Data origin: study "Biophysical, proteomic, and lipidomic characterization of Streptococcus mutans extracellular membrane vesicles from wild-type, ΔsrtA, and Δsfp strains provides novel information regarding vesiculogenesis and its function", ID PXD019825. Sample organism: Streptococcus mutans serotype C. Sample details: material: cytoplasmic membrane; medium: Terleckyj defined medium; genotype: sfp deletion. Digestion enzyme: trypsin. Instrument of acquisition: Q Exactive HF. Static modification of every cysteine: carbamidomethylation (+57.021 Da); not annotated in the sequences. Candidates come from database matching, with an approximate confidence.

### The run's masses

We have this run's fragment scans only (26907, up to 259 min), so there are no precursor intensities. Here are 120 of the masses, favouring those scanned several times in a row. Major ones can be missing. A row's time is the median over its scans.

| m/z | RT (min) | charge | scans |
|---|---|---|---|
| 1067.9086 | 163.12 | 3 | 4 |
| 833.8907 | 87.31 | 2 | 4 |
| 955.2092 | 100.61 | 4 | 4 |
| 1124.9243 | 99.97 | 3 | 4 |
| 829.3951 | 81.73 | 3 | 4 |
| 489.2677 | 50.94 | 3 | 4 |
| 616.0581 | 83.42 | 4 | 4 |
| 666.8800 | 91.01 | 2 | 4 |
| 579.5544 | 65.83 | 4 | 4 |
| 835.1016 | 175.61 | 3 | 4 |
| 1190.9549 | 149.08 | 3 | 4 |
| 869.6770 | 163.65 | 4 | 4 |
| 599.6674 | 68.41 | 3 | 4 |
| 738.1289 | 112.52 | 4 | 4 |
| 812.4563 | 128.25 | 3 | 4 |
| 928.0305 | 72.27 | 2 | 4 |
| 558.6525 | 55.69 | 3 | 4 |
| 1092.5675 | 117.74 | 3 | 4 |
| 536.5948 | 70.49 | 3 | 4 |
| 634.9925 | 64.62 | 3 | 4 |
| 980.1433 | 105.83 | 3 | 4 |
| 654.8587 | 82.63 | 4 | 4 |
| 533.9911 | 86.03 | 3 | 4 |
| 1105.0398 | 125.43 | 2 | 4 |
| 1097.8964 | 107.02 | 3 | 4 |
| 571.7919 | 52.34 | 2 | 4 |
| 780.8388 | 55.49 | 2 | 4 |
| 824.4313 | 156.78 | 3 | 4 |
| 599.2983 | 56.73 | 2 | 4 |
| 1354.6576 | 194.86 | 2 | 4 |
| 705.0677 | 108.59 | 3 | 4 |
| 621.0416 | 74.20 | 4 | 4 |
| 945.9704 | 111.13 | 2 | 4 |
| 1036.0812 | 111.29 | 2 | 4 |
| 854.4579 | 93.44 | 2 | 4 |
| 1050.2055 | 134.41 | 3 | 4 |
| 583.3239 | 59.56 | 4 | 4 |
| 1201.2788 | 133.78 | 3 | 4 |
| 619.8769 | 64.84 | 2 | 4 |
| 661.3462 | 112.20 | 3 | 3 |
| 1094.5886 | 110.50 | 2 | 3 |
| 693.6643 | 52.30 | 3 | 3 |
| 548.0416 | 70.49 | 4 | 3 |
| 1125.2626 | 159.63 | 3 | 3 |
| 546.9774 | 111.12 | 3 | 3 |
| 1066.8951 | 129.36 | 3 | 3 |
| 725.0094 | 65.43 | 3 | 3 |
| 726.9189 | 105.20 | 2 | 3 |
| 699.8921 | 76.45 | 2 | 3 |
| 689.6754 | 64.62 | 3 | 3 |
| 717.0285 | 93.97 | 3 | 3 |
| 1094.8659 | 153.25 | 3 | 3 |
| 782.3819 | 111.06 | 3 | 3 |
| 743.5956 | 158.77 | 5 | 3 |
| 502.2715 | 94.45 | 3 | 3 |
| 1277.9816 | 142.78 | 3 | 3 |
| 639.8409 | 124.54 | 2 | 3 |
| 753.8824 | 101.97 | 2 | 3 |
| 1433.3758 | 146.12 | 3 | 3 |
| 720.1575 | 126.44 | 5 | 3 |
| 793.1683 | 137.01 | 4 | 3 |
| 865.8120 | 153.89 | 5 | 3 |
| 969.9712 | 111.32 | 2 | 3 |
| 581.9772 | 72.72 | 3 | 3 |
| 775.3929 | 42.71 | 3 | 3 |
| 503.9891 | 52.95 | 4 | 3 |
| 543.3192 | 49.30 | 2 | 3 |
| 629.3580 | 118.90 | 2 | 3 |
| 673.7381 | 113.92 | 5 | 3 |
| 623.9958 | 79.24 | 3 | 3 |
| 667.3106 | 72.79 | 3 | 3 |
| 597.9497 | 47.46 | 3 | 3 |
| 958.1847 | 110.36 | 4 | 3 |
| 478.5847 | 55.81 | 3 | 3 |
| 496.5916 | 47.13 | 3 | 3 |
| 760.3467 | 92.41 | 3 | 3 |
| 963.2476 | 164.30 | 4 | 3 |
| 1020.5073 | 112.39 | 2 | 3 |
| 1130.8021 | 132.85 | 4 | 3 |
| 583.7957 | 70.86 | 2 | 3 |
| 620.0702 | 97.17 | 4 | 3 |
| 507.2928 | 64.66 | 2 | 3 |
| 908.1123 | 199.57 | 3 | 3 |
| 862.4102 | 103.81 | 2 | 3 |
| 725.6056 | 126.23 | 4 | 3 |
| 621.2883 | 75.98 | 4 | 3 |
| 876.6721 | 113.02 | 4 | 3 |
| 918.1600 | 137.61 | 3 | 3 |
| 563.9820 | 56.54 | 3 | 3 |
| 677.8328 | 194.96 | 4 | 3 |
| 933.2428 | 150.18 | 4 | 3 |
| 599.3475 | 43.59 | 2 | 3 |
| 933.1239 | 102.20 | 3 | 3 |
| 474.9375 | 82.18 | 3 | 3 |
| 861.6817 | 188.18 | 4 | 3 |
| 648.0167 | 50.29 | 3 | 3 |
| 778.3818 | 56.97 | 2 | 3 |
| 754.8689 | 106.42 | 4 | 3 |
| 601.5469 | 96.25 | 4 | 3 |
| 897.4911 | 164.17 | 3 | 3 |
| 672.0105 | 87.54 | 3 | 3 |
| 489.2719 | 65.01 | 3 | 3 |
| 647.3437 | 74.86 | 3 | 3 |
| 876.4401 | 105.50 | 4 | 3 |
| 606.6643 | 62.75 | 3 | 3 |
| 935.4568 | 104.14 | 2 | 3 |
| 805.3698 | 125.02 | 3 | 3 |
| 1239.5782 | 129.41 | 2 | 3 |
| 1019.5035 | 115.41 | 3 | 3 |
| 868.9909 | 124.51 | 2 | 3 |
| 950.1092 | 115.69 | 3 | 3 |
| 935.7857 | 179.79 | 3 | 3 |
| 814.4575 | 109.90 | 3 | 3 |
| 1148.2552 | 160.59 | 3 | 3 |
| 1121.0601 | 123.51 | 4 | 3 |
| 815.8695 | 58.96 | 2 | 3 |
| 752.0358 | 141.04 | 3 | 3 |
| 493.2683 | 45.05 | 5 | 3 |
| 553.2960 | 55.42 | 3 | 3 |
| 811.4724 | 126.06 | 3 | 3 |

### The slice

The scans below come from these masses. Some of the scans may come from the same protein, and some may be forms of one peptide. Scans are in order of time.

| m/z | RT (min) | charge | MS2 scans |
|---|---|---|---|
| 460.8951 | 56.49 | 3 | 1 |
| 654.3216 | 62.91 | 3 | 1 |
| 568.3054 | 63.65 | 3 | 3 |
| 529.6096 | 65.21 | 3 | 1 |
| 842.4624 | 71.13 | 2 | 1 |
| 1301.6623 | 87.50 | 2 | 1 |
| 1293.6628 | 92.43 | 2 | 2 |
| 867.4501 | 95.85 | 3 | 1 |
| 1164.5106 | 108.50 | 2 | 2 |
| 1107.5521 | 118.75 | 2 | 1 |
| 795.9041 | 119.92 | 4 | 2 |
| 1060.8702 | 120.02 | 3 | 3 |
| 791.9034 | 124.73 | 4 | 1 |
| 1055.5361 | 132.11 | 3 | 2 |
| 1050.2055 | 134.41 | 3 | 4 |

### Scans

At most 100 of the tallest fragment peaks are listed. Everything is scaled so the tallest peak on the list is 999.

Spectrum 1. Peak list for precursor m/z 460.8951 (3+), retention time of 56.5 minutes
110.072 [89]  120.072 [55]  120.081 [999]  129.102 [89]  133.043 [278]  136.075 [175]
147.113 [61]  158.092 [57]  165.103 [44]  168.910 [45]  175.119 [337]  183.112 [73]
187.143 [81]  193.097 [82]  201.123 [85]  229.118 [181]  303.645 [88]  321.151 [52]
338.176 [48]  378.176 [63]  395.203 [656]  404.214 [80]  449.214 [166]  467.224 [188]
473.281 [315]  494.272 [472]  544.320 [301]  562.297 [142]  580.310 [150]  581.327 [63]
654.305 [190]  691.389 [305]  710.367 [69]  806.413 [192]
Ranked matches:
* LDHTIFCVGYR	99%
Protein: Ribonuclease Z (rnz, Q8DT90)
Fragment matches: 110.072: imm. H | 120.081: imm. F | 133.043: imm. C(cam) | 136.075: imm. Y | 158.092: y(1)-NH3+ | 175.119: y(1)+ | 201.123: a(2)+ | 229.118: b(2)+ | 321.151: y(2)-NH3+ | 338.176: y(2)+ | 378.176: y(3)-NH3+ | 395.203: y(3)+ | 449.214: b(4)-H2O+ | 467.224: b(4)+ | 494.272: y(4)+ | 562.297: b(5)-H2O+ | 580.310: b(5)+ | 654.305: y(5)+
Probable second peptide in the scan: LDFAALNR [z=2] - 473.281: y(4)+ | 544.320: y(5)+ | 691.389: y(6)+ | 806.413: y(7)+

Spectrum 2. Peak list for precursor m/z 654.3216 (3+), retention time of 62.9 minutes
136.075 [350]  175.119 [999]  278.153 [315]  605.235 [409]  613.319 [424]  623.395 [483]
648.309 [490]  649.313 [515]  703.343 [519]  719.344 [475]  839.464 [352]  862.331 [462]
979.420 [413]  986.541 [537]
Ranked matches:
* M(ox)RDDAQEIFTDVHIVR	90%
Protein: Ribonuclease Z (rnz, Q8DT90)
Fragment matches: 175.119: y(1)+ | 605.235: b(5)+ | 623.395: y(5)+ | 648.309: prec-H2O+++ | 839.464: y(7)+ | 862.331: b(7)+ | 986.541: y(8)+

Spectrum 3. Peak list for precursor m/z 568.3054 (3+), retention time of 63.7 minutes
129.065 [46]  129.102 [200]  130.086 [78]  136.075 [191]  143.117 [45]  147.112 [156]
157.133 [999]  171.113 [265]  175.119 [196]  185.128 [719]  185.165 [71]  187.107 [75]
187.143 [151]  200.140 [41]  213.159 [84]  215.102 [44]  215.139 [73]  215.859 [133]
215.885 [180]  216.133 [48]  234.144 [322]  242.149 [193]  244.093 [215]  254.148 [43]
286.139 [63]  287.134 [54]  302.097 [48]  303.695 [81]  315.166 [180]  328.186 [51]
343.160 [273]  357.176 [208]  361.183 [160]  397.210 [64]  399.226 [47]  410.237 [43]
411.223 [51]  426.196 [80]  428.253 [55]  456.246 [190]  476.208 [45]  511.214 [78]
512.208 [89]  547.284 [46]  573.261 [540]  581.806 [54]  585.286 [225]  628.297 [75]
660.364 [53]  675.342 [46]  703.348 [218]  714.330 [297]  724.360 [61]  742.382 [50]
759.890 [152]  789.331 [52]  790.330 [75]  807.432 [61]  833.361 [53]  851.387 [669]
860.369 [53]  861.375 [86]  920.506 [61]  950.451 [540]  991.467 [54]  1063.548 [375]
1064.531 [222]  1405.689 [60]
Ranked matches:
* LALGADVLVHESTYSK	99%
Protein: Ribonuclease Z (rnz, Q8DT90)
Fragment matches: 129.065: int. GA | 129.102: y(1)-H2O+ | 130.086: y(1)-NH3+ | 136.075: imm. Y | 143.117: int. LG-CO | 147.112: y(1)+ | 157.133: a(2)+ | 171.113: int. LG | 185.128: b(2)+ | 185.165: int. VL-CO | 187.107: int. DV-CO | 213.159: int. VL | 215.102: int. DV | 216.133: y(2)-H2O+ | 234.144: y(2)+ | 242.149: int. ALG | 244.093: int. GAD | 286.139: int. ADV | 328.186: int. DVL | 343.160: int. GADV | 357.176: int. LGAD | 397.210: y(3)+ | 426.196: y(7)++ | 581.806: y(10)++ | 585.286: y(5)+ | 703.348: y(13)++ | 714.330: y(6)+ | 759.890: y(14)++ | 851.387: y(7)+ | 950.451: y(8)+ | 1405.689: y(13)+

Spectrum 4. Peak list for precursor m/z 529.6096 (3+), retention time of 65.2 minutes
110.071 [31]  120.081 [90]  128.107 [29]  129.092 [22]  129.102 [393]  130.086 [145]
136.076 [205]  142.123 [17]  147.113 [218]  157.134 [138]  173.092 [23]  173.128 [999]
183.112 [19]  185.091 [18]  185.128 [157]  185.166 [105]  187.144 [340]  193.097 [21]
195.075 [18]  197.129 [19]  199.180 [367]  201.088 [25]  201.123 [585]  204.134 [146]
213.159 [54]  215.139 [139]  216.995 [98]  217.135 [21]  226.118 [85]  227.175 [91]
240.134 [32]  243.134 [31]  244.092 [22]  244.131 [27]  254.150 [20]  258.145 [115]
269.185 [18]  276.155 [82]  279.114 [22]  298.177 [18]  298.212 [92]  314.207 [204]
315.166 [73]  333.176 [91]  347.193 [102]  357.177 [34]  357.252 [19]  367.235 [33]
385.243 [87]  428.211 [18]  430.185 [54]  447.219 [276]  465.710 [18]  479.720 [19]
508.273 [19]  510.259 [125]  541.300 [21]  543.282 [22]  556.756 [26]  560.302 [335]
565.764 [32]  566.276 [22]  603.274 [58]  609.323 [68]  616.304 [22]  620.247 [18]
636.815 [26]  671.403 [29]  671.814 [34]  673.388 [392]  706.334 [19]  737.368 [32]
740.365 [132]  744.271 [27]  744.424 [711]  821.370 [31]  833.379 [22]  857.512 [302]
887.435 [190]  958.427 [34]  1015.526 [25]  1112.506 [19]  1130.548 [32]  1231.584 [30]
Ranked matches:
* ILETDKFMVYAEK	99%
Protein: Ribonuclease Z (rnz, Q8DT90)
Fragment matches: 120.081: imm. F | 129.102: y(1)-H2O+ | 130.086: y(1)-NH3+ | 136.076: imm. Y | 147.113: y(1)+ | 199.180: a(2)+ | 227.175: b(2)+ | 258.145: y(2)-H2O+ | 276.155: y(2)+ | 347.193: y(3)+ | 508.273: y(8)++ | 510.259: y(4)+ | 609.323: y(5)+ | 616.304: y(10)++ | 671.814: y(11)-H2O++ | 737.368: y(12)++ | 740.365: y(6)+ | 887.435: y(7)+ | 1015.526: y(8)+ | 1130.548: y(9)+

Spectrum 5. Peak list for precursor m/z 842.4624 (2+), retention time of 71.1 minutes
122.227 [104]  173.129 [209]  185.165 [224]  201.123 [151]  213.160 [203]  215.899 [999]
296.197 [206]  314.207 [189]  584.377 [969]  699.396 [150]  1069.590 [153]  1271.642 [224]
Ranked matches:
* LVTVSDEQIDPQVLK	90%
Protein: Oxidoreductase (SMU_728, Q8DUZ7)
Fragment matches: 173.129: int. VT-CO | 185.165: a(2)+ | 201.123: int. VT | 213.160: b(2)+ | 296.197: b(3)-H2O+ | 314.207: b(3)+ | 584.377: y(5)+ | 699.396: y(6)+ | 1069.590: y(9)+ | 1271.642: y(11)+

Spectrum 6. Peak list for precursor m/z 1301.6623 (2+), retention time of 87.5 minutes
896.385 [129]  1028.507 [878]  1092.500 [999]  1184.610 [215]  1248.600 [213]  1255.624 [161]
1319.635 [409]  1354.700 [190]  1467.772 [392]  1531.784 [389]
Ranked matches:
* SGLVESGDNIVIVAGVPVGSGGTNTM(ox)R	60%
* another sequence or form	40%
Protein: Pyruvate kinase (pykF, Q8DTX7), if the peptide is right
Fragment matches: 896.385: y(9)+ | 1028.507: y(11)-CH4SO+ | 1092.500: y(11)+ | 1184.610: b(12)+ | 1248.600: y(13)+ | 1319.635: y(14)+ | 1354.700: b(14)+ | 1531.784: y(16)+

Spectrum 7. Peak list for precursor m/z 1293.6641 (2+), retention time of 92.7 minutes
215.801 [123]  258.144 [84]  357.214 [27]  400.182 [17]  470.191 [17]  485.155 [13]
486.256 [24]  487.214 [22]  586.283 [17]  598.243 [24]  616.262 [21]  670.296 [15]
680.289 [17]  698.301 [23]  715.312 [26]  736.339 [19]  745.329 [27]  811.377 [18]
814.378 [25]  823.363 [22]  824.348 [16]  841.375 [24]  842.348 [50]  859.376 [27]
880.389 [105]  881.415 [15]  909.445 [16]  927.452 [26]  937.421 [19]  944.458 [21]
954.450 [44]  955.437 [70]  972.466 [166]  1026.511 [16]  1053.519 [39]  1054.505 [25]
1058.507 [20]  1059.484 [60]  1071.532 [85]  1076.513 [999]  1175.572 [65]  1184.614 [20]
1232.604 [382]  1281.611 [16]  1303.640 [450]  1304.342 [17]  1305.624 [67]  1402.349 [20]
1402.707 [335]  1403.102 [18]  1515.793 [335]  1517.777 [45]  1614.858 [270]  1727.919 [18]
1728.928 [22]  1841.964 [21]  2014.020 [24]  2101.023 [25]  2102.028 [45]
Ranked matches:
* SGLVESGDNIVIVAGVPVGSGGTNTMR	99%
Protein: Pyruvate kinase (pykF, Q8DTX7)
Fragment matches: 258.144: b(3)+ | 357.214: b(4)+ | 400.182: int. GDNI | 486.256: b(5)+ | 736.339: y(7)+ | 745.329: b(8)+ | 823.363: y(8)+ | 841.375: b(9)-H2O+ | 842.348: b(9)-NH3+ | 859.376: b(9)+ | 880.389: y(9)+ | 954.450: b(10)-H2O+ | 955.437: b(10)-NH3+ | 972.466: b(10)+ | 1053.519: b(11)-H2O+ | 1054.505: b(11)-NH3+ | 1058.507: y(11)-H2O+ | 1059.484: y(11)-NH3+ | 1071.532: b(11)+ | 1076.513: y(11)+ | 1175.572: y(12)+ | 1184.614: b(12)+ | 1232.604: y(13)+ | 1303.640: y(14)+ | 1402.707: y(15)+ | 1515.793: y(16)+ | 1614.858: y(17)+ | 1841.964: y(19)+ | 2014.020: y(21)+

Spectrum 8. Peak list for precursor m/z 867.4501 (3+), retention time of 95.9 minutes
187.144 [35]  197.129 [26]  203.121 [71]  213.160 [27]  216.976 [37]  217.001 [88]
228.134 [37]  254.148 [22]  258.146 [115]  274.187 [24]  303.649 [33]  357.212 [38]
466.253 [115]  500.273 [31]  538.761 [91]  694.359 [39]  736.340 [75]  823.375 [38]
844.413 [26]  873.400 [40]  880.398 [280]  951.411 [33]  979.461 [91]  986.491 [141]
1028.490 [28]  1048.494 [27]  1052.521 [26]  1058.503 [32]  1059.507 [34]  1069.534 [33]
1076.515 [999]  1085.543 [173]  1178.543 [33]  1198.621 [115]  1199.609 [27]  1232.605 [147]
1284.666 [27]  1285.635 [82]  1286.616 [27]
Against scan 7, the neutral mass is about 14.01 Da heavier. The peaks in common include scan 7's b(3)+, b(4)+, y(7)+, y(8)+, y(9)+, y(11)+ and y(13)+. Shifted by that mass: that scan's b(5)+ to 500.273, b(9)+ to 873.400, b(10)+ to 986.491, b(11)+ to 1085.543, b(12)+ to 1198.621.
Ranked matches:
* SGLVE(me)SGDNIVIVAGVPVGSGGTNTMR	85%
* another sequence or form	15%
Protein: Pyruvate kinase (pykF, Q8DTX7)
Fragment matches: 197.129: int. VP | 213.160: int. LV | 228.134: int. NI | 254.148: int. GVP | 258.146: b(3)+ | 357.212: b(4)+ | 500.273: b(5)+ | 538.761: y(11)++ | 736.340: y(7)+ | 823.375: y(8)+ | 873.400: b(9)+ | 880.398: y(9)+ | 979.461: y(10)+ | 986.491: b(10)+ | 1058.503: y(11)-H2O+ | 1059.507: y(11)-NH3+ | 1076.515: y(11)+ | 1085.543: b(11)+ | 1198.621: b(12)+ | 1232.605: y(13)+ | 1285.635: y(14)-H2O+ | 1286.616: y(14)-NH3+

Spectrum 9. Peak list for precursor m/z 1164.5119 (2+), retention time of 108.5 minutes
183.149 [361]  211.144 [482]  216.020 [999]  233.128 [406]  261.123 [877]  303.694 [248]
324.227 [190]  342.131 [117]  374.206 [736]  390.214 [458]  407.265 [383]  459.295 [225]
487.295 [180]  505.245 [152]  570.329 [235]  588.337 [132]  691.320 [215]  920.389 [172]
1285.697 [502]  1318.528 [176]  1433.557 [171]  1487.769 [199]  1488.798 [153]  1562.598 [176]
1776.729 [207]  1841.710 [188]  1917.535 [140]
Ranked matches: unknown

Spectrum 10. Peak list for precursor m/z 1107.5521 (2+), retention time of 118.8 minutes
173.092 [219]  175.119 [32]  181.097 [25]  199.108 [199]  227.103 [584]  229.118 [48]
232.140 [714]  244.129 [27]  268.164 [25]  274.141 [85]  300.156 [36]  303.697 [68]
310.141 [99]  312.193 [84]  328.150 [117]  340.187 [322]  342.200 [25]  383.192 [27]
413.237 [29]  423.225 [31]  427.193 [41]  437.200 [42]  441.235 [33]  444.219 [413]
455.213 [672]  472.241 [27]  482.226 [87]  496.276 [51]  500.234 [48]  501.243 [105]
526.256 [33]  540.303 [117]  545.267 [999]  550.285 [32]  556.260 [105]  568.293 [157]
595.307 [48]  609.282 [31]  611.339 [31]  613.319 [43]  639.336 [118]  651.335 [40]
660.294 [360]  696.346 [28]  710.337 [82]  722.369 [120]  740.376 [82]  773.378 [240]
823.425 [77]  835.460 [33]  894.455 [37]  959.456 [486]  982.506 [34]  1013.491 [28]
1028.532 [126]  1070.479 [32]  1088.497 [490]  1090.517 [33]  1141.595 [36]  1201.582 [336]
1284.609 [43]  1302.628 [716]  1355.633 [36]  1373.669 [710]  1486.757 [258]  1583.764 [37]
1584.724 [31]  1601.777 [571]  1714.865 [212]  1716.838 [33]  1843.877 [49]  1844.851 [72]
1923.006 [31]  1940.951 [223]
Ranked matches: no confident match

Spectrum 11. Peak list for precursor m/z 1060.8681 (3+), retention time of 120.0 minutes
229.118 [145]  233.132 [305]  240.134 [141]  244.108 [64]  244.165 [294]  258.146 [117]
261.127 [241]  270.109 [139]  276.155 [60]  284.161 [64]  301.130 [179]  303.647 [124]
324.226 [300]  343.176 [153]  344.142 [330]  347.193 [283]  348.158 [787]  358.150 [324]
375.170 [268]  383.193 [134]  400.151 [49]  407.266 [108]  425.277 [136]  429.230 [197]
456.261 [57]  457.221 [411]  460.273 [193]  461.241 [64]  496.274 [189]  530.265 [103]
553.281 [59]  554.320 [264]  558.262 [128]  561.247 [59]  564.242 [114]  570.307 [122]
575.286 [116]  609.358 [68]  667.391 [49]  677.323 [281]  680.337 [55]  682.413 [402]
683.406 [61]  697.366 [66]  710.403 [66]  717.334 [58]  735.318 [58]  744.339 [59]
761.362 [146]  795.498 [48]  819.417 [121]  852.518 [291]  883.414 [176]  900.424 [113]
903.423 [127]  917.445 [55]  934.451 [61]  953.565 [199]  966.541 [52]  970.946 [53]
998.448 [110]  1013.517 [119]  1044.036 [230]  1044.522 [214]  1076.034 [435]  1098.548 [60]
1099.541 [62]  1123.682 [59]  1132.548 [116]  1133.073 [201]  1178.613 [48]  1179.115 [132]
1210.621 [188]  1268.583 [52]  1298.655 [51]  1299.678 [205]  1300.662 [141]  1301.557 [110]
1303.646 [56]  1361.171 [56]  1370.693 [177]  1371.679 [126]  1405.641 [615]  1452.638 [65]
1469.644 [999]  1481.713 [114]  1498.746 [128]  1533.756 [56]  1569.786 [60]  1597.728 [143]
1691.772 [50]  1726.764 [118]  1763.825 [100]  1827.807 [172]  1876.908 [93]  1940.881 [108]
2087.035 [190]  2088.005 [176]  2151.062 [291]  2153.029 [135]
Ranked matches:
* SLM(ox)INWGVIPILTEKPASTDDM(ox)FEIAEK	99%
Protein: Pyruvate kinase (pykF, Q8DTX7)
Fragment matches: 258.146: y(2)-H2O+ | 276.155: y(2)+ | 284.161: b(3)-CH4SO+ | 324.226: int. IPI | 343.176: int. WGV | 347.193: y(3)+ | 348.158: b(3)+ | 358.150: int. NWG | 375.170: int. M(ox)IN | 425.277: int. PILT | 456.261: int. WGVI | 457.221: int. NWGV | 460.273: y(4)+ | 461.241: b(4)+ | 554.320: int. PILTE | 558.262: b(5)-NH3+ | 561.247: int. M(ox)INW | 575.286: b(5)+ | 682.413: int. PILTEK | 697.366: b(6)-CH4SO+ | 735.318: y(13)++ | 744.339: b(6)-NH3+ | 761.362: b(6)+ | 819.417: y(7)-CH4SO+ | 883.414: y(7)+ | 900.424: b(8)-NH3+ | 917.445: b(8)+ | 934.451: y(8)-CH4SO+ | 966.541: b(9)-CH4SO+ | 970.946: y(17)++ | 998.448: y(8)+ | 1013.517: b(9)-NH3+ | 1076.034: y(19)++ | 1178.613: y(22)-CH4SO++ | 1179.115: y(22)-CH4SO++ 13C | 1210.621: y(22)++ | 1301.557: y(11)+ | 1303.646: y(23)++ | 1361.171: b(24)++ | 1405.641: y(13)-CH4SO+ | 1452.638: y(13)-NH3+ | 1469.644: y(13)+ | 1481.713: y(26)-H2O++ | 1597.728: y(14)+ | 1726.764: y(15)+ | 1763.825: y(16)-CH4SO+ | 1827.807: y(16)+ | 1876.908: y(17)-CH4SO+ | 1940.881: y(17)+ | 2087.035: y(19)-CH4SO+ | 2151.062: y(19)+

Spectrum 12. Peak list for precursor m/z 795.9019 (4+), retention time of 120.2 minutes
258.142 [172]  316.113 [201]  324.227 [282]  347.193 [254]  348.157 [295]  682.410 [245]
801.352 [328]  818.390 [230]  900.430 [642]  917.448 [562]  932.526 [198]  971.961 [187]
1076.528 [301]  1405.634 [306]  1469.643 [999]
Same neutral mass as scan 11, at another charge and at about the same time. Shared peaks include scan 11's b(3)+, b(8)+, y(3)+ and y(13)+.
Ranked matches:
* SLM(ox)INWGVIPILTEKPASTDDM(ox)FEIAEK	60%
* another sequence or form	40%
Protein: Pyruvate kinase (pykF, Q8DTX7), if the peptide is right
Fragment matches: 258.142: y(2)-H2O+ | 324.227: int. IPI | 347.193: y(3)+ | 348.157: b(3)+ | 682.410: int. PILTEK | 801.352: b(7)-NH3+ | 818.390: b(7)+ | 900.430: b(8)-NH3+ | 917.448: b(8)+ | 1469.643: y(13)+

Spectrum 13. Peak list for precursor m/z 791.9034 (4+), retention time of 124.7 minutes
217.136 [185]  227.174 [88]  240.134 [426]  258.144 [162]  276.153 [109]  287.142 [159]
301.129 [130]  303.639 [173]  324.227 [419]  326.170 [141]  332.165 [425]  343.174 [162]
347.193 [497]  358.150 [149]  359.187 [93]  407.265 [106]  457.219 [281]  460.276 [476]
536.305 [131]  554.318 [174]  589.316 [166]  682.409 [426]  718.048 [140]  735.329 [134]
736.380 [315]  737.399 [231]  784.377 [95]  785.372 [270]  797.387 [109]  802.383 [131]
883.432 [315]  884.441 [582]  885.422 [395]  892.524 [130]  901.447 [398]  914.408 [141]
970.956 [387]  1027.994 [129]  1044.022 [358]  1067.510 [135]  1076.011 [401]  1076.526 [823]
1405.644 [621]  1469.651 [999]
Compared with scan 11, this peptide measures about 16.00 Da lighter. Recurring here: that scan's y(2)+, y(3)+, y(4)+, y(7)+, y(13)+, y(13)++, y(17)++ and y(19)++. Shifted by that mass: that scan's b(3)+ to 332.165, b(8)+ to 901.447.
Ranked matches:
* SLMINWGVIPILTEKPASTDDM(ox)FEIAEK	90%
Protein: Pyruvate kinase (pykF, Q8DTX7)
Fragment matches: 227.174: int. IL | 258.144: y(2)-H2O+ | 276.153: y(2)+ | 301.129: int. NW | 324.227: int. IPI | 332.165: b(3)+ | 343.174: int. WGV | 347.193: y(3)+ | 358.150: int. NWG | 457.219: int. NWGV | 460.276: y(4)+ | 554.318: int. PILTE | 589.316: y(5)+ | 682.409: int. PILTEK | 735.329: y(13)++ | 736.380: y(6)+ | 784.377: b(7)-H2O+ | 785.372: b(7)-NH3+ | 802.383: b(7)+ | 883.432: y(7)+ | 884.441: b(8)-NH3+ | 901.447: b(8)+ | 914.408: y(16)++ | 970.956: y(17)++ | 1044.022: y(19)-CH4SO++ | 1067.510: y(19)-NH3++ | 1076.011: y(19)++ | 1405.644: y(13)-CH4SO+ | 1469.651: y(13)+

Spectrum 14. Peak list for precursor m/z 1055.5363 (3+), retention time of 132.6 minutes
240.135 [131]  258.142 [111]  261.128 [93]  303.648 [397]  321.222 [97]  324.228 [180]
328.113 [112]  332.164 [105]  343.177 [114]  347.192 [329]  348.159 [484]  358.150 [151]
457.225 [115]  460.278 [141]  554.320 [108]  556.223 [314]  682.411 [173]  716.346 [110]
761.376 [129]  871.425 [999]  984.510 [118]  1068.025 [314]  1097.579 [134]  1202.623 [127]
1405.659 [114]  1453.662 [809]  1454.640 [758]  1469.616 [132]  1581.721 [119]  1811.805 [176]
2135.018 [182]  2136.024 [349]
Compared with scan 11, this peptide measures about 16.00 Da lighter. Recurring here: that scan's b(3)+, b(6)+, y(3)+ and y(4)+. Shifted by that mass, divided by the ion's charge: scan 11's y(13)+ to 1453.662, y(14)+ to 1581.721, y(16)+ to 1811.805, y(19)++ to 1068.025, y(22)++ to 1202.623.
Ranked matches:
* SLM(ox)INWGVIPILTEKPASTDDMFEIAEK	90%
Protein: Pyruvate kinase (pykF, Q8DTX7)
Fragment matches: 258.142: y(2)-H2O+ | 324.228: int. IPI | 343.177: int. WGV | 347.192: y(3)+ | 348.159: b(3)+ | 358.150: int. NWG | 460.278: y(4)+ | 554.320: int. PILTE | 682.411: int. PILTEK | 761.376: b(6)+ | 1068.025: y(19)++ | 1202.623: y(22)++ | 1453.662: y(13)+ | 1581.721: y(14)+ | 1811.805: y(16)+ | 2135.018: y(19)+ | 2136.024: y(19)+ 13C

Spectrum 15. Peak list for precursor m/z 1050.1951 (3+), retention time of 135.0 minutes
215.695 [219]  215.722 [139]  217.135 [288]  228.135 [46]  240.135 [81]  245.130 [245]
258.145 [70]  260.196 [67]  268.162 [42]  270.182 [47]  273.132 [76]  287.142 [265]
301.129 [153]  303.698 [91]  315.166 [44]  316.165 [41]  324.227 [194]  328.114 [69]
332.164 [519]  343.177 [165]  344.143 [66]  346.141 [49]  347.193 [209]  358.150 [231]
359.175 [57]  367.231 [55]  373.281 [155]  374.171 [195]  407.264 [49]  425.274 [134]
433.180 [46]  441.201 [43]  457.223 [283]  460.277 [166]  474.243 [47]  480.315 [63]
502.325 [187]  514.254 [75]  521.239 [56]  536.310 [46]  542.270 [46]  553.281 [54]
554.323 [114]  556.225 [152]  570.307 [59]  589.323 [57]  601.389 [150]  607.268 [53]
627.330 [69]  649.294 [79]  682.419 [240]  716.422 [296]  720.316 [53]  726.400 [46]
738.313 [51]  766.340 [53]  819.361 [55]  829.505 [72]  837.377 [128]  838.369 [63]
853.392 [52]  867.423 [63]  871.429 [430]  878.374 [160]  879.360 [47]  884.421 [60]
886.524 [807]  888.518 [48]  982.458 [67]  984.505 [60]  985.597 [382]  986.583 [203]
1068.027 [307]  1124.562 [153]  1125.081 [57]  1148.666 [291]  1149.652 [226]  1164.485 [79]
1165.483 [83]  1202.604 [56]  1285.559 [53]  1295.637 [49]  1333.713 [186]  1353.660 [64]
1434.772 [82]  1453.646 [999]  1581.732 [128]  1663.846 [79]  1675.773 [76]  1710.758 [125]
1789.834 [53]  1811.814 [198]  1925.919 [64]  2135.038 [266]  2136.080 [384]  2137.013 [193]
Relative to scan 13, the neutral mass is about 16.02 Da lighter. Shared peaks include that scan's b(3)+, y(3)+, y(4)+ and y(5)+. Moved by the same mass: that scan's y(7)+ to 867.423, y(13)+ to 1453.646.
Ranked matches:
* SLMINWGVIPILTEKPASTDDMFEIAEK	90%
Protein: Pyruvate kinase (pykF, Q8DTX7)
Fragment matches: 258.145: y(2)-H2O+ | 324.227: int. IPI | 332.164: b(3)+ | 343.177: int. WGV | 347.193: y(3)+ | 358.150: int. NWG | 359.175: int. MIN | 367.231: int. GVIP | 425.274: int. PILT | 460.277: y(4)+ | 521.239: int. MFEI | 542.270: b(5)-NH3+ | 589.323: y(5)+ | 867.423: y(7)+ | 884.421: b(8)-NH3+ | 982.458: y(8)+ | 1068.027: y(19)++ | 1124.562: y(20)++ | 1202.604: y(22)++ | 1285.559: y(11)+ | 1295.637: y(23)++ | 1453.646: y(13)+ | 1581.732: y(14)+ | 1710.758: y(15)+ | 1811.814: y(16)+ | 2135.038: y(19)+

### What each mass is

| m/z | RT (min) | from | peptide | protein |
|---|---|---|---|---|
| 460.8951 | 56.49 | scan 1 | LDHTIFCVGYR | rnz |
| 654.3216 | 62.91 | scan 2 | M(ox)RDDAQEIFTDVHIVR | rnz |
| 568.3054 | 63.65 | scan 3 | LALGADVLVHESTYSK | rnz |
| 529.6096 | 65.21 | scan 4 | ILETDKFMVYAEK | rnz |
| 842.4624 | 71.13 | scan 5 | LVTVSDEQIDPQVLK | Oxidoreductase (Q8DUZ7) |
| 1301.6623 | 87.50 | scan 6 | SGLVESGDNIVIVAGVPVGSGGTNTM(ox)R (uncertain) | pykF, if the peptide is right |
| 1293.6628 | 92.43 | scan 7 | SGLVESGDNIVIVAGVPVGSGGTNTMR | pykF |
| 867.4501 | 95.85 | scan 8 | SGLVE(me)SGDNIVIVAGVPVGSGGTNTMR | pykF |
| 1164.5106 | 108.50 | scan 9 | no label | - |
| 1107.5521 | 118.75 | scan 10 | no label | - |
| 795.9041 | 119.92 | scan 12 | SLM(ox)INWGVIPILTEKPASTDDM(ox)FEIAEK (uncertain) | pykF, if the peptide is right |
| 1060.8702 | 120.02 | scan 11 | SLM(ox)INWGVIPILTEKPASTDDM(ox)FEIAEK | pykF |
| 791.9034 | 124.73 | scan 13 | SLMINWGVIPILTEKPASTDDM(ox)FEIAEK | pykF |
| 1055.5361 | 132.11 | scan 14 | SLM(ox)INWGVIPILTEKPASTDDMFEIAEK | pykF |
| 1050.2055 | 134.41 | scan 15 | SLMINWGVIPILTEKPASTDDMFEIAEK | pykF |

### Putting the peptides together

- Scans 1, 2, 3 and 4: 4 peptides of Ribonuclease Z (rnz, Q8DT90). These scans cover residues 130-153, 226-241 and 287-302 of its 309 residues.
- Scans 7, 8, 11, 13, 14 and 15: 2 peptides of Pyruvate kinase (pykF, Q8DTX7). These scans cover residues 437-464 and 469-495 of its 500 residues. Scans 6 and 12 may belong here too.